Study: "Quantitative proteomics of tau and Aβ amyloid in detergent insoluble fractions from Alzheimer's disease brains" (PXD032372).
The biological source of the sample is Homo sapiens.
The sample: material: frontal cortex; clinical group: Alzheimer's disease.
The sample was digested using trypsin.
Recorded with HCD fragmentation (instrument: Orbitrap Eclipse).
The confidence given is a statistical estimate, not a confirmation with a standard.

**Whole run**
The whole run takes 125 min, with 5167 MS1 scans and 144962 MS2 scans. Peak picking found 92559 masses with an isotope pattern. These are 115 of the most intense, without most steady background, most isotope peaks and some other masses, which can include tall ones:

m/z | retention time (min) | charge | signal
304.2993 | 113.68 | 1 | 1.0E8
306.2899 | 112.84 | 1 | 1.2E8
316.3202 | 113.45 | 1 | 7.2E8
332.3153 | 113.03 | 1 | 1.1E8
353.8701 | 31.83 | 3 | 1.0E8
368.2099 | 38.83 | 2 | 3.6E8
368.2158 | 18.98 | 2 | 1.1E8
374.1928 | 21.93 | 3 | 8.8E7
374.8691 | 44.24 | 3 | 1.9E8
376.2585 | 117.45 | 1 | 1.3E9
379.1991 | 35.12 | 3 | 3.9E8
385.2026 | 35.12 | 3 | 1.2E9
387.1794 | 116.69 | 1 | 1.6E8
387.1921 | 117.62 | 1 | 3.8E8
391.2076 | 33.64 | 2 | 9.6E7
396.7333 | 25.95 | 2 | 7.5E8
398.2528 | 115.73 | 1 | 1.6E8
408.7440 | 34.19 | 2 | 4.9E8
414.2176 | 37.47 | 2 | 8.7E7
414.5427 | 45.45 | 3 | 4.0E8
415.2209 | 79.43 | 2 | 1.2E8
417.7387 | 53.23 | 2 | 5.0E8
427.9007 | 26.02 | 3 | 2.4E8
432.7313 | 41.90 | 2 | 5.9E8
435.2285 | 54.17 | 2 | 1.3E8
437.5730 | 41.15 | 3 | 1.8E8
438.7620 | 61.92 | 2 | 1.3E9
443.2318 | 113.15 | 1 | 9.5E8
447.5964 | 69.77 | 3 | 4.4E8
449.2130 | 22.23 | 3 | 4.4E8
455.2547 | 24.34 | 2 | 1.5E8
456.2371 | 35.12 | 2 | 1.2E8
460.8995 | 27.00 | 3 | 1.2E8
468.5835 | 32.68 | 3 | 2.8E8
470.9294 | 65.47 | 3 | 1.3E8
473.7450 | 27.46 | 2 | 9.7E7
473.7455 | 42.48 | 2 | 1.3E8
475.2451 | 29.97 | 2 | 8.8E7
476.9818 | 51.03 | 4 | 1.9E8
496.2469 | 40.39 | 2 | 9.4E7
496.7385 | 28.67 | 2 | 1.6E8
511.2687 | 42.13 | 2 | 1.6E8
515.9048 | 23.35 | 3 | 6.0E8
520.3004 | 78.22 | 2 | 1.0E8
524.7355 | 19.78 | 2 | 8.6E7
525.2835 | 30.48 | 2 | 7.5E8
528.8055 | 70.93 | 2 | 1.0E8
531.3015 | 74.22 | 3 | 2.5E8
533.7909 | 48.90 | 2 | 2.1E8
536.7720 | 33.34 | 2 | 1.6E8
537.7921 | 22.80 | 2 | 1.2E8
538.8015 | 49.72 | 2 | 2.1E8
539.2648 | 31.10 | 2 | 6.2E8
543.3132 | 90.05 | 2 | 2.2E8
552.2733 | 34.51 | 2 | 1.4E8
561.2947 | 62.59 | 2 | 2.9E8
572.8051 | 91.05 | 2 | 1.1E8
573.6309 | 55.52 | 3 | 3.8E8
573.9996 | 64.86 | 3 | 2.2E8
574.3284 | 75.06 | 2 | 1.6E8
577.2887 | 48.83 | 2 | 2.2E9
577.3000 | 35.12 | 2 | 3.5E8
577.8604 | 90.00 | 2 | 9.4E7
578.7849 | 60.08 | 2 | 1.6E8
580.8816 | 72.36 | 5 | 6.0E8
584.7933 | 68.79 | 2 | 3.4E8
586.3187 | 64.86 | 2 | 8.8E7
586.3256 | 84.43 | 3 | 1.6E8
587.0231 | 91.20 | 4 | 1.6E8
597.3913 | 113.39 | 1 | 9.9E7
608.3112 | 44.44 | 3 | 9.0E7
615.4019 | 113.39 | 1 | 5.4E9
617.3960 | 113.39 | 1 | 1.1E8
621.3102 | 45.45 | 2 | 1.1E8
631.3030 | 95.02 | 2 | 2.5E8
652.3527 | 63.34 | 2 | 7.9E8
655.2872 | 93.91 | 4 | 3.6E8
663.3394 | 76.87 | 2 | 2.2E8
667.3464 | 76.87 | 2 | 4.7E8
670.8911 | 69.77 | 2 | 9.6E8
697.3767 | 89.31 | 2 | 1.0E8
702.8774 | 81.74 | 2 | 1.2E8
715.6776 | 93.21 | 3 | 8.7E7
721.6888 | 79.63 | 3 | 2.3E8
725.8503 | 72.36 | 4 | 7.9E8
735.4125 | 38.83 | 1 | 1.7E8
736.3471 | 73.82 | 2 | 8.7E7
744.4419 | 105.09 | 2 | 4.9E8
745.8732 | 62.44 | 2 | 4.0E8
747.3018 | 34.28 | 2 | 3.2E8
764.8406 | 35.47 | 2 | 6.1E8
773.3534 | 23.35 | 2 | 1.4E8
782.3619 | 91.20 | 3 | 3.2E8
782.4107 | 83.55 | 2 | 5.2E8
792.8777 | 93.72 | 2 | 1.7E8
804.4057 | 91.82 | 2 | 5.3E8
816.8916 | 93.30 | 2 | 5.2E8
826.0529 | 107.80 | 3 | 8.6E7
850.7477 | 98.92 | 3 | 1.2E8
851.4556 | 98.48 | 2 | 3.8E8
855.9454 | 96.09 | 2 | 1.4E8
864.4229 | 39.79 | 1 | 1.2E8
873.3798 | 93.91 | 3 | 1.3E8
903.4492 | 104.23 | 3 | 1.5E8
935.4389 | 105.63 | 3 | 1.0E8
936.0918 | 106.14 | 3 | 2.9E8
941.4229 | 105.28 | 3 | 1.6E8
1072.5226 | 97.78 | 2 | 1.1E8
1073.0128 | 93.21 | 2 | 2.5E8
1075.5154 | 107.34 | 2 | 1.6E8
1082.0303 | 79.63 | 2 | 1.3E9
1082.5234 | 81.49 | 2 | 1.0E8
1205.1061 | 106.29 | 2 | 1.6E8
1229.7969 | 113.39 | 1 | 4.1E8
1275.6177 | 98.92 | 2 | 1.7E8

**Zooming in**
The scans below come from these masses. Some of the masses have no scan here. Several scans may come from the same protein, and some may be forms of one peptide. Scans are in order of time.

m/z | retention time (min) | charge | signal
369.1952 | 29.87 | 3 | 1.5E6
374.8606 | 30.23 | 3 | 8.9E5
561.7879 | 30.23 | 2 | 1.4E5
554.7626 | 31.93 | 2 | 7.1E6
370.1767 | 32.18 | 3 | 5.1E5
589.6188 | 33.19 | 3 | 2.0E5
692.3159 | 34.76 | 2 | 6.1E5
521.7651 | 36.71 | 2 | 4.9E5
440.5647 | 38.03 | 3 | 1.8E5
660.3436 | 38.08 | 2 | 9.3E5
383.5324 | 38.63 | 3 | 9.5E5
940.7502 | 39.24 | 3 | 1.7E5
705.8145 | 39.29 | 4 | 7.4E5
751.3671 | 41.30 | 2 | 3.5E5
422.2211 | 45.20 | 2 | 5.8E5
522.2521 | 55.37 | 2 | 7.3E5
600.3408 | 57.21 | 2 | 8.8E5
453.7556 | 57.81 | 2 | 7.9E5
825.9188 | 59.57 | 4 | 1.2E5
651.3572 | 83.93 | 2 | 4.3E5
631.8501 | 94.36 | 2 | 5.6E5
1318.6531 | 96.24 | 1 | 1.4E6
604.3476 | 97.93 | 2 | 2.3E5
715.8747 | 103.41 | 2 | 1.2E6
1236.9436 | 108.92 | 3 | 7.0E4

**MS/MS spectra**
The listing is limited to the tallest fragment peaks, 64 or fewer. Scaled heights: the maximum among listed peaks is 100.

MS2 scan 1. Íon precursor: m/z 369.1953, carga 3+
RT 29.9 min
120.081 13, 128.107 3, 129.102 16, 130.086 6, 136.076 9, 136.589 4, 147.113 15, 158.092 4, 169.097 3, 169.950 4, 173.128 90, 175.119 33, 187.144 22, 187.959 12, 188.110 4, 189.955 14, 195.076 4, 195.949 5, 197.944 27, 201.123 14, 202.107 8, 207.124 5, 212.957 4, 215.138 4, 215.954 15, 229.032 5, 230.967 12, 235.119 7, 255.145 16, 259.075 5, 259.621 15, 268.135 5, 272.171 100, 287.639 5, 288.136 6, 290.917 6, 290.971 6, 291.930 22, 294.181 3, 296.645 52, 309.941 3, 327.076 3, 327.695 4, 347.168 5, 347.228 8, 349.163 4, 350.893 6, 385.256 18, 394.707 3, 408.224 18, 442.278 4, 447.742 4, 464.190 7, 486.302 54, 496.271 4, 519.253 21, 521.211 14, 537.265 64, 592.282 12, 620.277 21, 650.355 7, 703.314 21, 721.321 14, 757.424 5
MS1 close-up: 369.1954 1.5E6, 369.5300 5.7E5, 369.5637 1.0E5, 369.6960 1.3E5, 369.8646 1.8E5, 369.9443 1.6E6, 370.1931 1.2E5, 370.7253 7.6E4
Assignments: 175.119 = y1; 272.171 = y2; 136.589 = y2(2+); 385.256 = y3; 486.302 = y4; 757.424 = y7; 447.742 = y8(2+); 496.271 = y9(2+); 349.163 = b4; 464.190 = b5; 521.211 = b6; 620.277 = b7; 721.321 = b8; 158.092 = y1-NH3; 255.145 = y2-NH3; 703.314 = b8-H2O; 592.282 = a7
Peptide matches:
#1 GGPHDGVTIPR [99%]
Protein: E3 ubiquitin-protein ligase HECW1 (HECW1, Q76N89)

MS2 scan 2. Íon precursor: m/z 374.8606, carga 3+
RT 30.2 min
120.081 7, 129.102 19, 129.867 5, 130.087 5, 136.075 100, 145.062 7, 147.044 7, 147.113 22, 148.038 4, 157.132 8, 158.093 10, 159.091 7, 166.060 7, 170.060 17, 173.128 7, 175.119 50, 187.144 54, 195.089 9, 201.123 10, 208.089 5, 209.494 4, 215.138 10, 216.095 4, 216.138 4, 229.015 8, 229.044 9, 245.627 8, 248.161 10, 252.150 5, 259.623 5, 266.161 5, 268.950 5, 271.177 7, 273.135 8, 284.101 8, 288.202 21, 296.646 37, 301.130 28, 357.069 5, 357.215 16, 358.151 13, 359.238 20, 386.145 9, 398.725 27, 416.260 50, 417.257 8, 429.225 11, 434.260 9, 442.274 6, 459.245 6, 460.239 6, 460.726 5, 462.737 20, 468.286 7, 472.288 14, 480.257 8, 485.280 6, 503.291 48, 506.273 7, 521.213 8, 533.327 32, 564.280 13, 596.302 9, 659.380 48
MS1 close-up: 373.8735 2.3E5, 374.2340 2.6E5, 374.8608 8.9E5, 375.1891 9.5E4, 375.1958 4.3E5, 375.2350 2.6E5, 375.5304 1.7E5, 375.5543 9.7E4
Assignments: 175.119 = y1; 288.202 = y2; 359.238 = y3; 416.260 = y4; 503.291 = y5; 252.150 = y5(2+); 659.380 = y7; 398.725 = y8(2+); 480.257 = y9(2+); 521.213 = b4; 158.093 = y1-NH3; 271.177 = y2-NH3; 485.280 = y5-H2O; 145.062 = SG internal; 195.089 = HG internal; 216.095 = SGA internal; 273.135 = YH-CO internal; 301.130 = YH internal; 358.151 = YHG internal; 136.075 = immonium Y
Peptide matches:
#1 YYHGVSGALR [99%]
Protein: E3 ubiquitin-protein ligase HECW1 (HECW1, Q76N89)

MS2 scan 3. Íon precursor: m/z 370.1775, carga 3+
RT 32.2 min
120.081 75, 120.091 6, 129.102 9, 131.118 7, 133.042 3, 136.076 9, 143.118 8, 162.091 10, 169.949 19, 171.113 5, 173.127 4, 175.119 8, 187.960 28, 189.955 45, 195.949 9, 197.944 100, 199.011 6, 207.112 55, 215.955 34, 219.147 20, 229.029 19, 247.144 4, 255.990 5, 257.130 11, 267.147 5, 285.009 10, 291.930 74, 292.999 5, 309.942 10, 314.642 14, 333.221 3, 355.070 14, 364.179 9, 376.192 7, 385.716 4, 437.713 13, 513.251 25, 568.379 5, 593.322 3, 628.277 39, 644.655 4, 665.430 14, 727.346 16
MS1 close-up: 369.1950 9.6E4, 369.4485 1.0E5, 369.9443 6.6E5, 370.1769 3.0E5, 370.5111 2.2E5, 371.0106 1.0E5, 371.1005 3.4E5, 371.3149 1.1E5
Assignments: 175.119 = y1; 376.192 = y3; 513.251 = y4; 257.130 = y4(2+); 628.277 = y5; 314.642 = y5(2+); 727.346 = y6; 364.179 = y6(2+); 437.713 = y7(2+); 207.112 = a2; 120.081 = immonium F
Peptide matches:
#1 SFFVDHNSR [99%]
Protein: E3 ubiquitin-protein ligase HECW1 (HECW1, Q76N89)

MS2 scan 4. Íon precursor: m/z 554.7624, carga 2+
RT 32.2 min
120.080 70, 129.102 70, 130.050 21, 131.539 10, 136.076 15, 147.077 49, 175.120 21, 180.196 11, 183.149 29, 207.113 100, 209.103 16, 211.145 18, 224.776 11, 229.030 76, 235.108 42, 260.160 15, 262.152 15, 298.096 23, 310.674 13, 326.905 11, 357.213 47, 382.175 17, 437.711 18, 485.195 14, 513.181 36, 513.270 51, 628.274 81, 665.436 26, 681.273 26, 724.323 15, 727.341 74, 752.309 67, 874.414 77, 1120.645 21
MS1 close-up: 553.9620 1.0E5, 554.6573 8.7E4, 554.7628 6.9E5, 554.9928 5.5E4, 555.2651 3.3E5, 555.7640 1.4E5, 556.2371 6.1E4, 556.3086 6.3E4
The same neutral mass as scan 3, in a different charge state and at about the same time. Recurring here: scan 3's y1, y5, y6 and y7(2+).
Assignments: 175.120 = y1; 262.152 = y2; 628.274 = y5; 727.341 = y6; 874.414 = y7; 437.711 = y7(2+); 235.108 = b2; 382.175 = b3; 207.113 = a2; 120.080 = immonium F
Peptide matches:
#1 SFFVDHNSR [99%]
Protein: E3 ubiquitin-protein ligase HECW1 (HECW1, Q76N89)

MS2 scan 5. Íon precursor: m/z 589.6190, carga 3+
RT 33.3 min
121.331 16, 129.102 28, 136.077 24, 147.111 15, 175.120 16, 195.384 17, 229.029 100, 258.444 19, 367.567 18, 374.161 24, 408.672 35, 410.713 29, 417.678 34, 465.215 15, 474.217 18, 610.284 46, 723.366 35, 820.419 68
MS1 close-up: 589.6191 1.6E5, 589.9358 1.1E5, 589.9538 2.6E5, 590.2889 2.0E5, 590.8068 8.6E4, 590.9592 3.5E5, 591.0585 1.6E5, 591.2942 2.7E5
Assignments: 147.111 = y1; 610.284 = y5; 723.366 = y6; 820.419 = y7; 410.713 = y7(2+); 374.161 = b6(2+); 417.678 = b7(2+); 474.217 = b8(2+); 129.102 = y1-H2O; 408.672 = b7-H2O(2+); 465.215 = b8-H2O(2+); 136.077 = immonium Y
Peptide matches:
#1 SQHQHESLPLAYNDK [90%]
Protein: E3 ubiquitin-protein ligase HECW1 (HECW1, Q76N89)

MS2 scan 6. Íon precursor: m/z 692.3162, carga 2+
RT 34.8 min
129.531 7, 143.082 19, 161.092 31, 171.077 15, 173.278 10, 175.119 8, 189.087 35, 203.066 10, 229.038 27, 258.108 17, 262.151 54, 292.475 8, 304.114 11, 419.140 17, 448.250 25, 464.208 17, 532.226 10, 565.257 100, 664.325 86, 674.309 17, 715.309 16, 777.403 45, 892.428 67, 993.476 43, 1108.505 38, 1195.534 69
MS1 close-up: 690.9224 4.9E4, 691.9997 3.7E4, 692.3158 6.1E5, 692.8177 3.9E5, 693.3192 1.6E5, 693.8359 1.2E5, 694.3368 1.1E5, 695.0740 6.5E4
Assignments: 175.119 = y1; 262.151 = y2; 464.208 = y4; 565.257 = y5; 664.325 = y6; 777.403 = y7; 892.428 = y8; 993.476 = y9; 1108.505 = y10; 1195.534 = y11; 189.087 = b2; 171.077 = b2-H2O; 258.108 = b3-H2O; 161.092 = a2; 203.066 = SD internal; 304.114 = TSD internal; 419.140 = SDTD internal
Peptide matches:
#1 STSDTDLVTSDSR [99%]
Protein: E3 ubiquitin-protein ligase HECW1 (HECW1, Q76N89)

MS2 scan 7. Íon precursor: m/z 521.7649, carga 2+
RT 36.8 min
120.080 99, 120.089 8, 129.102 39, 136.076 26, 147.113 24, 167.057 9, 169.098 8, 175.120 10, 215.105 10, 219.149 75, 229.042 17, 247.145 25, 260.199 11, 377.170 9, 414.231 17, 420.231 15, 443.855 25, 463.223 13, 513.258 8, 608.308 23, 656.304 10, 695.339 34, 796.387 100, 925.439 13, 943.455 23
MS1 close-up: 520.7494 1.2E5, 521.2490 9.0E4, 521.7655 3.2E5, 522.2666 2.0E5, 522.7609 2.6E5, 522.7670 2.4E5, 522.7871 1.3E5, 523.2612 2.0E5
Assignments: 147.113 = y1; 260.199 = y2; 420.231 = y3; 608.308 = y5; 695.339 = y6; 796.387 = y7; 943.455 = y8; 247.145 = b2; 129.102 = y1-H2O; 925.439 = y8-H2O; 463.223 = y8-H2O(2+); 219.149 = a2; 377.170 = TSST internal; 120.080 = immonium F
Peptide matches:
#1 VFTSSTC[+57.0215]LK [99%]
Protein: E3 ubiquitin-protein ligase HECW1 (HECW1, Q76N89)

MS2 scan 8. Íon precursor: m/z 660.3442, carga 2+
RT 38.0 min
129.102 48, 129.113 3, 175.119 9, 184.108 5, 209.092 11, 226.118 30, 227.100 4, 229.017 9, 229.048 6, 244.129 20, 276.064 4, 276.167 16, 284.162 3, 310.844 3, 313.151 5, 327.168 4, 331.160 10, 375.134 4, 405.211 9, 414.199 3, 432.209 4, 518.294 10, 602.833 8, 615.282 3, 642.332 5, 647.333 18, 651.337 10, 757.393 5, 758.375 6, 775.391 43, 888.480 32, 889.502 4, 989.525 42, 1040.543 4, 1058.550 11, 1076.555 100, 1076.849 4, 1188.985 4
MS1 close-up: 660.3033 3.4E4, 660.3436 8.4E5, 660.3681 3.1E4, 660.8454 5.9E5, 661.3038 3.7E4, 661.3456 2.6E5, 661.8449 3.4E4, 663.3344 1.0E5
Assignments: 175.119 = y1; 276.167 = y2; 405.211 = y3; 518.294 = y4; 647.333 = y5; 775.391 = y6; 888.480 = y7; 989.525 = y8; 1076.555 = y9; 602.833 = y10(2+); 244.129 = b2; 331.160 = b3; 432.209 = b4; 757.393 = y6-H2O; 758.375 = y6-NH3; 1058.550 = y9-H2O; 226.118 = b2-H2O; 227.100 = b2-NH3; 313.151 = b3-H2O; 414.199 = b4-H2O; 651.337 = prec-H2O(2+); 129.113 = immonium R
Peptide matches:
#1 DKSTLQEIETR [99%]
Protein: Ephexin-1 (NGEF, Q8N5V2)

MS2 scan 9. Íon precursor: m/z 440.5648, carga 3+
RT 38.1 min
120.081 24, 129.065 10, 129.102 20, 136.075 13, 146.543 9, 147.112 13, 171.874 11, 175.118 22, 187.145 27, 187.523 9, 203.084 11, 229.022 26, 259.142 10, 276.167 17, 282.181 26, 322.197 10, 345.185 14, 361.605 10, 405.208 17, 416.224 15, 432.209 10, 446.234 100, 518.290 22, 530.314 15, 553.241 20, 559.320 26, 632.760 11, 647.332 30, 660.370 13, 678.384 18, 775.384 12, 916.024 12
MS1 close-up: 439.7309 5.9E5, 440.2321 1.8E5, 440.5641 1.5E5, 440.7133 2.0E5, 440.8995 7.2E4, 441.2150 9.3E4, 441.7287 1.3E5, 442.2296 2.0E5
The same neutral mass as scan 8, in a different charge state and at about the same time. Recurring here: that scan's b4, y1, y2, y3, y4, y5 and y6.
Assignments: 175.118 = y1; 276.167 = y2; 405.208 = y3; 518.290 = y4; 647.332 = y5; 775.384 = y6; 432.209 = b4; 259.142 = y2-NH3
Peptide matches:
#1 DKSTLQEIETR [99%]
Protein: Ephexin-1 (NGEF, Q8N5V2)

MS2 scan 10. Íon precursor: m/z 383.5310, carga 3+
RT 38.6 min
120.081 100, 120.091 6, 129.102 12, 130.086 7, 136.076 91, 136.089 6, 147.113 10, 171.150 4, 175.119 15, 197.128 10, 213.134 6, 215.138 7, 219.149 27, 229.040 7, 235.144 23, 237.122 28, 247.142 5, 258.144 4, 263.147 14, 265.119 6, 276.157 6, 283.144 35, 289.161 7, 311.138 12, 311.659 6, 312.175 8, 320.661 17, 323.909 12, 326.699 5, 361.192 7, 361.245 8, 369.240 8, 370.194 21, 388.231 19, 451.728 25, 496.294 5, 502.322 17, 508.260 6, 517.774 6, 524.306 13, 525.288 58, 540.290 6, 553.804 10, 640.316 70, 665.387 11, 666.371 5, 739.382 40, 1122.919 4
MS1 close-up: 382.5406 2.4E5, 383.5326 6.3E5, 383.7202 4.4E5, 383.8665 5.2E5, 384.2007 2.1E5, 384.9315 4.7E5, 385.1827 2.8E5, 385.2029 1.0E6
Assignments: 175.119 = y1; 289.161 = y2; 388.231 = y3; 525.288 = y4; 263.147 = y4(2+); 640.316 = y5; 320.661 = y5(2+); 739.382 = y6; 370.194 = y6(2+); 451.728 = y7(2+); 247.142 = b2; 508.260 = y4-NH3; 311.659 = y5-H2O(2+); 361.192 = y6-H2O(2+); 219.149 = a2; 283.144 = FY-CO internal; 311.138 = FY internal; 120.081 = immonium F; 136.076 = immonium Y
Peptide matches:
#1 VFYVDHVNR [90%]
Protein: E3 ubiquitin-protein ligase HECW1 (HECW1, Q76N89)

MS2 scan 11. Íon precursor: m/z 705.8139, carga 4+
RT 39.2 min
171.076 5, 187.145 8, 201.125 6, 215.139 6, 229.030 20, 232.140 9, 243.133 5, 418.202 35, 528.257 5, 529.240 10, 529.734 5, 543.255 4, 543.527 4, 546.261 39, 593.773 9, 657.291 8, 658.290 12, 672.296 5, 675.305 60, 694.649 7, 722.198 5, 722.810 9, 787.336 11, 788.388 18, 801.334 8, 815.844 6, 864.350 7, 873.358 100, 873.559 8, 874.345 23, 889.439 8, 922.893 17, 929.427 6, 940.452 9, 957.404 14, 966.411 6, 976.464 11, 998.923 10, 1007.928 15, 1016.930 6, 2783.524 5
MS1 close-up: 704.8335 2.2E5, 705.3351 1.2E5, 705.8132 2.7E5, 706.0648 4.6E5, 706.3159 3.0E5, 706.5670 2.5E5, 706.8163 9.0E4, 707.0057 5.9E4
Assignments: 232.140 = y2; 418.202 = y4; 546.261 = y5; 675.305 = y6; 788.388 = y7; 889.439 = y8; 976.464 = y9; 543.255 = b5; 672.296 = b6; 801.334 = b7; 929.427 = b8; 529.734 = b9(2+); 593.773 = b10(2+); 658.290 = b11(2+); 722.810 = b12(2+); 787.336 = b13(2+); 815.844 = b14(2+); 873.358 = b15(2+); 922.893 = b16(2+); 966.411 = b17(2+); 1016.930 = b18(2+); 528.257 = y5-H2O; 529.240 = y5-NH3; 657.291 = y6-H2O; 864.350 = b15-H2O(2+); 957.404 = b17-H2O(2+); 1007.928 = b18-H2O(2+); 187.145 = TL-CO internal; 215.139 = TL internal; 243.133 = LE internal
Peptide matches:
#1 AGREEEEKEQEEEGDVSTLEQGEGR [99%]
Protein: E3 ubiquitin-protein ligase HECW1 (HECW1, Q76N89)

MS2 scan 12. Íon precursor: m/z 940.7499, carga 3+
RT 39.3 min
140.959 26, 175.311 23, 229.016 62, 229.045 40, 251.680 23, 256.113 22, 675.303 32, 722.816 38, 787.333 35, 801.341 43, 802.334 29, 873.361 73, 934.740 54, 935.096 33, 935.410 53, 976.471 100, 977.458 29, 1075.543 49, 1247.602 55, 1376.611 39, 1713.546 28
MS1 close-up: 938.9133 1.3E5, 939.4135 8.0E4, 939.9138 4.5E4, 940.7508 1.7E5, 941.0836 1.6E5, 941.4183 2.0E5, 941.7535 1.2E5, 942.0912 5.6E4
The same neutral mass as scan 11, in a different charge state and at about the same time. Recurring here: scan 11's b7, b12(2+), b13(2+), b15(2+), y6 and y9.
Assignments: 675.303 = y6; 976.471 = y9; 1075.543 = y10; 1247.602 = y12; 801.341 = b7; 722.816 = b12(2+); 787.333 = b13(2+); 873.361 = b15(2+); 934.740 = prec-H2O(3+)
Peptide matches:
#1 AGREEEEKEQEEEGDVSTLEQGEGR [90%]
Protein: E3 ubiquitin-protein ligase HECW1 (HECW1, Q76N89)

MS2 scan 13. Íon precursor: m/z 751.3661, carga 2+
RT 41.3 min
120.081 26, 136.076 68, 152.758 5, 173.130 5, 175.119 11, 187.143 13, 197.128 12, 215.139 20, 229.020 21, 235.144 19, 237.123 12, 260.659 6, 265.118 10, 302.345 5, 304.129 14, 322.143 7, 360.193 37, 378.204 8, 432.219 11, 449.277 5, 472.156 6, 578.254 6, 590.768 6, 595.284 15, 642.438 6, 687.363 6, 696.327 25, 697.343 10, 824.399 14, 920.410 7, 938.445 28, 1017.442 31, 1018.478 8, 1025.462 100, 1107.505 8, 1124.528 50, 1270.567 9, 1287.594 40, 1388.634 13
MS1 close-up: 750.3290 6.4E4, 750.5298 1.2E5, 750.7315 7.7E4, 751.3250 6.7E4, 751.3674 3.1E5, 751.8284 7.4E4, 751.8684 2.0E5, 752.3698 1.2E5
Assignments: 175.119 = y1; 432.219 = y3; 595.284 = y4; 696.327 = y5; 824.399 = y6; 938.445 = y7; 1025.462 = y8; 1124.528 = y9; 1287.594 = y10; 1388.634 = y11; 215.139 = b2; 378.204 = b3; 578.254 = y4-NH3; 920.410 = y7-H2O; 1107.505 = y9-NH3; 1270.567 = y10-NH3; 197.128 = b2-H2O; 360.193 = b3-H2O; 187.143 = a2; 237.123 = TY-CO internal; 265.118 = TY internal; 136.076 = immonium Y
Peptide matches:
#1 ITYVSNQTYQER [99%]
Protein: Ephexin-1 (NGEF, Q8N5V2)

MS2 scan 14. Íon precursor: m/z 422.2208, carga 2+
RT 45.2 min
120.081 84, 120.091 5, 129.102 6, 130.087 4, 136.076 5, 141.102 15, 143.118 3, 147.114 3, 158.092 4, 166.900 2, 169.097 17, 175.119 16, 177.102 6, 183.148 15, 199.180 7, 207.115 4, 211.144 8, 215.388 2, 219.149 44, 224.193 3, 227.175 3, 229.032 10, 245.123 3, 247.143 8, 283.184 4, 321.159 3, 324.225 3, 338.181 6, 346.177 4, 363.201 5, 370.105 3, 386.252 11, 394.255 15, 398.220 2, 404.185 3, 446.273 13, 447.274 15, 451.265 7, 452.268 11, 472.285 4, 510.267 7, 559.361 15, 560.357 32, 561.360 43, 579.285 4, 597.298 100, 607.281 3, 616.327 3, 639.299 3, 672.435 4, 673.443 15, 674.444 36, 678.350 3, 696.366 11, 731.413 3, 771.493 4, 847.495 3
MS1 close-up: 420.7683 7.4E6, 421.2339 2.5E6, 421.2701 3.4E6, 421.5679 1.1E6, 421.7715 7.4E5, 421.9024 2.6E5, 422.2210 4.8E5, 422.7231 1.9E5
Assignments: 175.119 = y1; 363.201 = y3; 510.267 = y4; 597.298 = y5; 696.366 = y6; 247.143 = b2; 158.092 = y1-NH3; 245.123 = y2-NH3; 579.285 = y5-H2O; 678.350 = y6-H2O; 219.149 = a2; 120.081 = immonium F
Peptide matches:
#1 FVSFTSR [99%]
Protein: Ephexin-1 (NGEF, Q8N5V2)

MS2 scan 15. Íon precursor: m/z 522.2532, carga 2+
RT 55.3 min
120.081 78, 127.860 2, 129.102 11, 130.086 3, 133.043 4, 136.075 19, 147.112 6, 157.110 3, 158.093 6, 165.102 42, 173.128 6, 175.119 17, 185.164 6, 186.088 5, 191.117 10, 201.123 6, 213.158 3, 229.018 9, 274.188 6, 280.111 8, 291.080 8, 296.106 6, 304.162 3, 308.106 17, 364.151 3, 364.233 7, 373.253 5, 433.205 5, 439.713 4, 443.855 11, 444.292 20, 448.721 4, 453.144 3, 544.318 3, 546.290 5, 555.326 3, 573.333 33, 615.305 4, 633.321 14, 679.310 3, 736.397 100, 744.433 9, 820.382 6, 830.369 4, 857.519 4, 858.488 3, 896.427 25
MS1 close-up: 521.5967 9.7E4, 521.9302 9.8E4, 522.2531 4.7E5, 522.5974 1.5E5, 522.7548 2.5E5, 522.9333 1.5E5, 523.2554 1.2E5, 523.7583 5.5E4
Assignments: 175.119 = y1; 274.188 = y2; 373.253 = y3; 444.292 = y4; 573.333 = y5; 736.397 = y6; 896.427 = y7; 448.721 = y7(2+); 308.106 = b2; 157.110 = y1-H2O; 158.093 = y1-NH3; 555.326 = y5-H2O; 439.713 = y7-H2O(2+); 280.111 = a2; 364.151 = YEA internal; 453.144 = C[+57.0215]YE internal; 120.081 = immonium F; 133.043 = immonium C(cam); 136.075 = immonium Y
Peptide matches:
#1 FC[+57.0215]YEAVVR [99%]
Protein: Tyrosine-protein phosphatase non-receptor type 23 (PTPN23, Q9H3S7)

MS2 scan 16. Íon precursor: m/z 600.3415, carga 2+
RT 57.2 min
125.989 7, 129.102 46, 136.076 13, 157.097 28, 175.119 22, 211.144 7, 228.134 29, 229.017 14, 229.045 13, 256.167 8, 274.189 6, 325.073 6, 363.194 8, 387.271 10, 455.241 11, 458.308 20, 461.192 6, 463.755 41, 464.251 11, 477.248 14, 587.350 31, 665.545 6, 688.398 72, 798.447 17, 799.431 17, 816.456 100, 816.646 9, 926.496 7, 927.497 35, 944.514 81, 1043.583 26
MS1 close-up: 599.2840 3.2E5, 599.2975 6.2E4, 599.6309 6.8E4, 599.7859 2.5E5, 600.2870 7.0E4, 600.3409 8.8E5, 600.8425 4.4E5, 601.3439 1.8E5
Assignments: 175.119 = y1; 274.189 = y2; 387.271 = y3; 458.308 = y4; 587.350 = y5; 688.398 = y6; 816.456 = y7; 944.514 = y8; 1043.583 = y9; 157.097 = b2; 256.167 = b3; 926.496 = b9; 798.447 = y7-H2O; 799.431 = y7-NH3; 927.497 = y8-NH3; 463.755 = y8-H2O(2+); 464.251 = y8-NH3(2+); 129.102 = a2; 228.134 = VQ internal
Peptide matches:
#1 GVVQQTEALVR [99%]
Protein: E3 ubiquitin-protein ligase HECW1 (HECW1, Q76N89)

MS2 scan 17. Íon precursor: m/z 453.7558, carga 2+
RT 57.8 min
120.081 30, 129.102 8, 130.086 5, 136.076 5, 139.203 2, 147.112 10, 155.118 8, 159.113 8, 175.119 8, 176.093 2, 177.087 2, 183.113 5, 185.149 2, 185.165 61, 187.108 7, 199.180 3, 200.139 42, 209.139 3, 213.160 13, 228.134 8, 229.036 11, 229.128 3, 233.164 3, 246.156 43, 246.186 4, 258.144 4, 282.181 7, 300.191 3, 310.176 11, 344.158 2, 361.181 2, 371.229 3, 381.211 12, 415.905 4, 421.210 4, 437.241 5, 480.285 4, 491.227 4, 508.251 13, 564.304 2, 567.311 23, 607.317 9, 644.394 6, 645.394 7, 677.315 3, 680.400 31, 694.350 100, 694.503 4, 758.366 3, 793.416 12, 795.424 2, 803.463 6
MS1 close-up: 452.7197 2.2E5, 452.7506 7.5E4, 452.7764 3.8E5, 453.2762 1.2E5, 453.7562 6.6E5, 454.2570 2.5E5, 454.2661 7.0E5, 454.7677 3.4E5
Assignments: 175.119 = y1; 246.156 = y2; 361.181 = y3; 508.251 = y4; 607.317 = y5; 694.350 = y6; 793.416 = y7; 213.160 = b2; 300.191 = b3; 229.128 = y2-NH3; 344.158 = y3-NH3; 491.227 = y4-NH3; 677.315 = y6-NH3; 282.181 = b3-H2O; 185.165 = a2; 159.113 = VS-CO internal; 187.108 = VS internal; 120.081 = immonium F
Peptide matches:
#1 LVSVFDAR [99%]
Protein: E3 ubiquitin-protein ligase HECW1 (HECW1, Q76N89) (or a close relative)

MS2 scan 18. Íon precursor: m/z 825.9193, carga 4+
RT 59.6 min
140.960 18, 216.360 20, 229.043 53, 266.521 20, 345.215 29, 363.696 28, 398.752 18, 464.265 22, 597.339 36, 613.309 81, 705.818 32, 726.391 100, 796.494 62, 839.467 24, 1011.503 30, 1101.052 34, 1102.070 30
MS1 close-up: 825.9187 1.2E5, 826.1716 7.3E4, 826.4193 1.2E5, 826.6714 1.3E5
Assignments: 345.215 = y3; 796.494 = y7; 398.752 = y7(2+); 1101.052 = y22(2+); 613.309 = b7; 726.391 = b8; 363.696 = b8(2+); 839.467 = b9; 1011.503 = b21(2+)
Peptide matches:
#1 RGAAAADLLSSSPESQHGGTQSPGGGQPLLQPTK [60%]
Protein: Tyrosine-protein phosphatase non-receptor type 23 (PTPN23, Q9H3S7), if the peptide is right

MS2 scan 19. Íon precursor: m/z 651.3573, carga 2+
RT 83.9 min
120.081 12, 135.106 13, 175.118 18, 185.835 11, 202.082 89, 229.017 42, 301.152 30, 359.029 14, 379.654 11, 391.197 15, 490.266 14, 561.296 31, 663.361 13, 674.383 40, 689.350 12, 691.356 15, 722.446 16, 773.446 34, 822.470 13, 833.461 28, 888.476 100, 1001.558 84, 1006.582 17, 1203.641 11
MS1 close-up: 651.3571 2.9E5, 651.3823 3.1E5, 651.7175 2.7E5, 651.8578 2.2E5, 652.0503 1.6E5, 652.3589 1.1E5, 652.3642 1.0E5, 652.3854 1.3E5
Assignments: 175.118 = y1; 391.197 = y3; 490.266 = y4; 561.296 = y5; 674.383 = y6; 773.446 = y7; 888.476 = y8; 1001.558 = y9; 202.082 = b2; 301.152 = b3
Peptide matches:
#1 SNVLDVLAVSER [99%]
Protein: Ephexin-1 (NGEF, Q8N5V2)

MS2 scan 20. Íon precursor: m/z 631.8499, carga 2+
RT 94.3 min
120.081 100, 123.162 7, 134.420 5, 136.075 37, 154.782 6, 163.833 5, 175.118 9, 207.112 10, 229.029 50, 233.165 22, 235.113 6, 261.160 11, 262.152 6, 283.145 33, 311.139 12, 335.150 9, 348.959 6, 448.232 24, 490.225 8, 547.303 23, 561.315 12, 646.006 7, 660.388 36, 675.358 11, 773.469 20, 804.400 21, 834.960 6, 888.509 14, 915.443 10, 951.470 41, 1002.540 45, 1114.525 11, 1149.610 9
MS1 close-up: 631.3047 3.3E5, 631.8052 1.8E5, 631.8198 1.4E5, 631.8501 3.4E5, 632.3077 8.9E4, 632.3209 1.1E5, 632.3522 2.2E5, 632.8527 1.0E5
Assignments: 175.118 = y1; 335.150 = y2; 448.232 = y3; 547.303 = y4; 660.388 = y5; 773.469 = y6; 888.509 = y7; 1002.540 = y8; 1149.610 = y9; 261.160 = b2; 490.225 = b4; 233.165 = a2; 120.081 = immonium F
Peptide matches:
#1 LFNDLLVIC[+57.0215]R [99%]
Protein: Ephexin-1 (NGEF, Q8N5V2)

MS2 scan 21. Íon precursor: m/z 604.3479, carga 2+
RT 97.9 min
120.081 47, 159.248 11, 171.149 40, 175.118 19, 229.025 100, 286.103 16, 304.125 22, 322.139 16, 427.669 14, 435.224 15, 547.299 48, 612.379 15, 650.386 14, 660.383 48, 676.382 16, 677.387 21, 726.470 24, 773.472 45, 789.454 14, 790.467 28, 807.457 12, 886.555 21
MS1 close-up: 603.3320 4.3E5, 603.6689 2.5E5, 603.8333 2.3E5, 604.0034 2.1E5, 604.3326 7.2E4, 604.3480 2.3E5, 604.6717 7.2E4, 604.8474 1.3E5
Assignments: 175.118 = y1; 547.299 = y4; 660.383 = y5; 773.472 = y6; 886.555 = y7; 322.139 = b3; 435.224 = b4; 304.125 = b3-H2O; 120.081 = immonium F
Peptide matches:
#1 SSFLILPFQR [99%]
Protein: Ephexin-1 (NGEF, Q8N5V2)

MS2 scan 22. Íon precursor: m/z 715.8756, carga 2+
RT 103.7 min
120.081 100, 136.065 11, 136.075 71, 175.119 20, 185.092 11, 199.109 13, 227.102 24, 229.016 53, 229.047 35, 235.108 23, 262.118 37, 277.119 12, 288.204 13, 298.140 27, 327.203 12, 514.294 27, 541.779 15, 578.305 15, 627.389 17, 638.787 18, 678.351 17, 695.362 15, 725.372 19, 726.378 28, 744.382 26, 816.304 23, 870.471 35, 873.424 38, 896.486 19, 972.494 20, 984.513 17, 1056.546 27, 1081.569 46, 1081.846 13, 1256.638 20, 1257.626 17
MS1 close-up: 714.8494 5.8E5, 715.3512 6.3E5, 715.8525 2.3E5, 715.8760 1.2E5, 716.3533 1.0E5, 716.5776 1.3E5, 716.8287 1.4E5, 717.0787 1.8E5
Assignments: 175.119 = y1; 288.204 = y2; 514.294 = y4; 627.389 = y5; 870.471 = y7; 1056.546 = y8; 262.118 = b2; 1256.638 = b10; 725.372 = y6-NH3; 120.081 = immonium F
Peptide matches:
#1 FNLWQDLPEIR [99%]
Protein: Ephexin-1 (NGEF, Q8N5V2)

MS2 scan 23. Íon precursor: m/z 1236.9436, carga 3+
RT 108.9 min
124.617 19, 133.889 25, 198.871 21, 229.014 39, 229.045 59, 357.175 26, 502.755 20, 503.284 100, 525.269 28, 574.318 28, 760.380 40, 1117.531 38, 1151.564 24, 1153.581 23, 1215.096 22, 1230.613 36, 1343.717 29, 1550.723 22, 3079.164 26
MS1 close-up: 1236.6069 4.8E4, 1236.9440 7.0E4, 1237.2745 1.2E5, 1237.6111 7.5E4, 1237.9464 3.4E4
Assignments: 503.284 = y5; 574.318 = y6; 760.380 = y8; 1117.531 = y11; 1230.613 = y12; 1343.717 = y13; 357.175 = b3; 525.269 = b5; 1151.564 = b11
Peptide matches:
#1 DIQPAPSAEELAEQLDLGEEASALLLEDGEAPASTK via the M+1 peak [90%]
Protein: E3 ubiquitin-protein ligase HECW1 (HECW1, Q76N89)

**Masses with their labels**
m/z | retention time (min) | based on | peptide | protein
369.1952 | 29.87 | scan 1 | GGPHDGVTIPR | HECW1
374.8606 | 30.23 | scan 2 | YYHGVSGALR | HECW1
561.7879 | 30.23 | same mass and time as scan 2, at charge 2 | YYHGVSGALR | HECW1
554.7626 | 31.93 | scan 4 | SFFVDHNSR | HECW1
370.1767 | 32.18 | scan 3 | SFFVDHNSR | HECW1
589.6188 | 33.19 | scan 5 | SQHQHESLPLAYNDK | HECW1
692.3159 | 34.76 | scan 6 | STSDTDLVTSDSR | HECW1
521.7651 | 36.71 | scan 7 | VFTSSTC[+57.0215]LK | HECW1
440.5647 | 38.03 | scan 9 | DKSTLQEIETR | NGEF
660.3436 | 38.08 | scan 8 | DKSTLQEIETR | NGEF
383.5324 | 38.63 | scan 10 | VFYVDHVNR | HECW1
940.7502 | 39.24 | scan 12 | AGREEEEKEQEEEGDVSTLEQGEGR | HECW1
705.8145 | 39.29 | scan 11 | AGREEEEKEQEEEGDVSTLEQGEGR | HECW1
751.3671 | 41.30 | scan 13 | ITYVSNQTYQER | NGEF
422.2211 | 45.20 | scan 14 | FVSFTSR | NGEF
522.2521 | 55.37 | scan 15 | FC[+57.0215]YEAVVR | PTPN23
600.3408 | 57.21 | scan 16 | GVVQQTEALVR | HECW1
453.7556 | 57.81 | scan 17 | LVSVFDAR | HECW1 (or a close relative)
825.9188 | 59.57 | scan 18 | RGAAAADLLSSSPESQHGGTQSPGGGQPLLQPTK (uncertain) | PTPN23, if the peptide is right
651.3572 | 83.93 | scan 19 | SNVLDVLAVSER | NGEF
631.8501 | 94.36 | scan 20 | LFNDLLVIC[+57.0215]R | NGEF
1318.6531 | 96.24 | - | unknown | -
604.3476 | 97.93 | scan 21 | SSFLILPFQR | NGEF
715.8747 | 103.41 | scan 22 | FNLWQDLPEIR | NGEF
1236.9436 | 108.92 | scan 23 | DIQPAPSAEELAEQLDLGEEASALLLEDGEAPASTK via the M+1 peak | HECW1

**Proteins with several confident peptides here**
- Scans 1, 2, 3, 4, 5, 6, 7, 10, 11, 12, 16, 17 and 23: 11 peptides of E3 ubiquitin-protein ligase HECW1 (HECW1, Q76N89). These scans cover residues 55-78, 162-171, 448-483, 497-521, 845-853, 976-984, 1034-1042, 1104-1118, 1451-1461 and 1471-1478 of its 1606 residues. 1 of the peptides could also come from a close relative.
- Scans 8, 9, 13, 14, 19, 20, 21 and 22: 7 peptides of Ephexin-1 (NGEF, Q8N5V2). These scans cover residues 184-194, 249-259, 319-330, 364-375, 406-415, 521-530 and 604-610 of its 710 residues.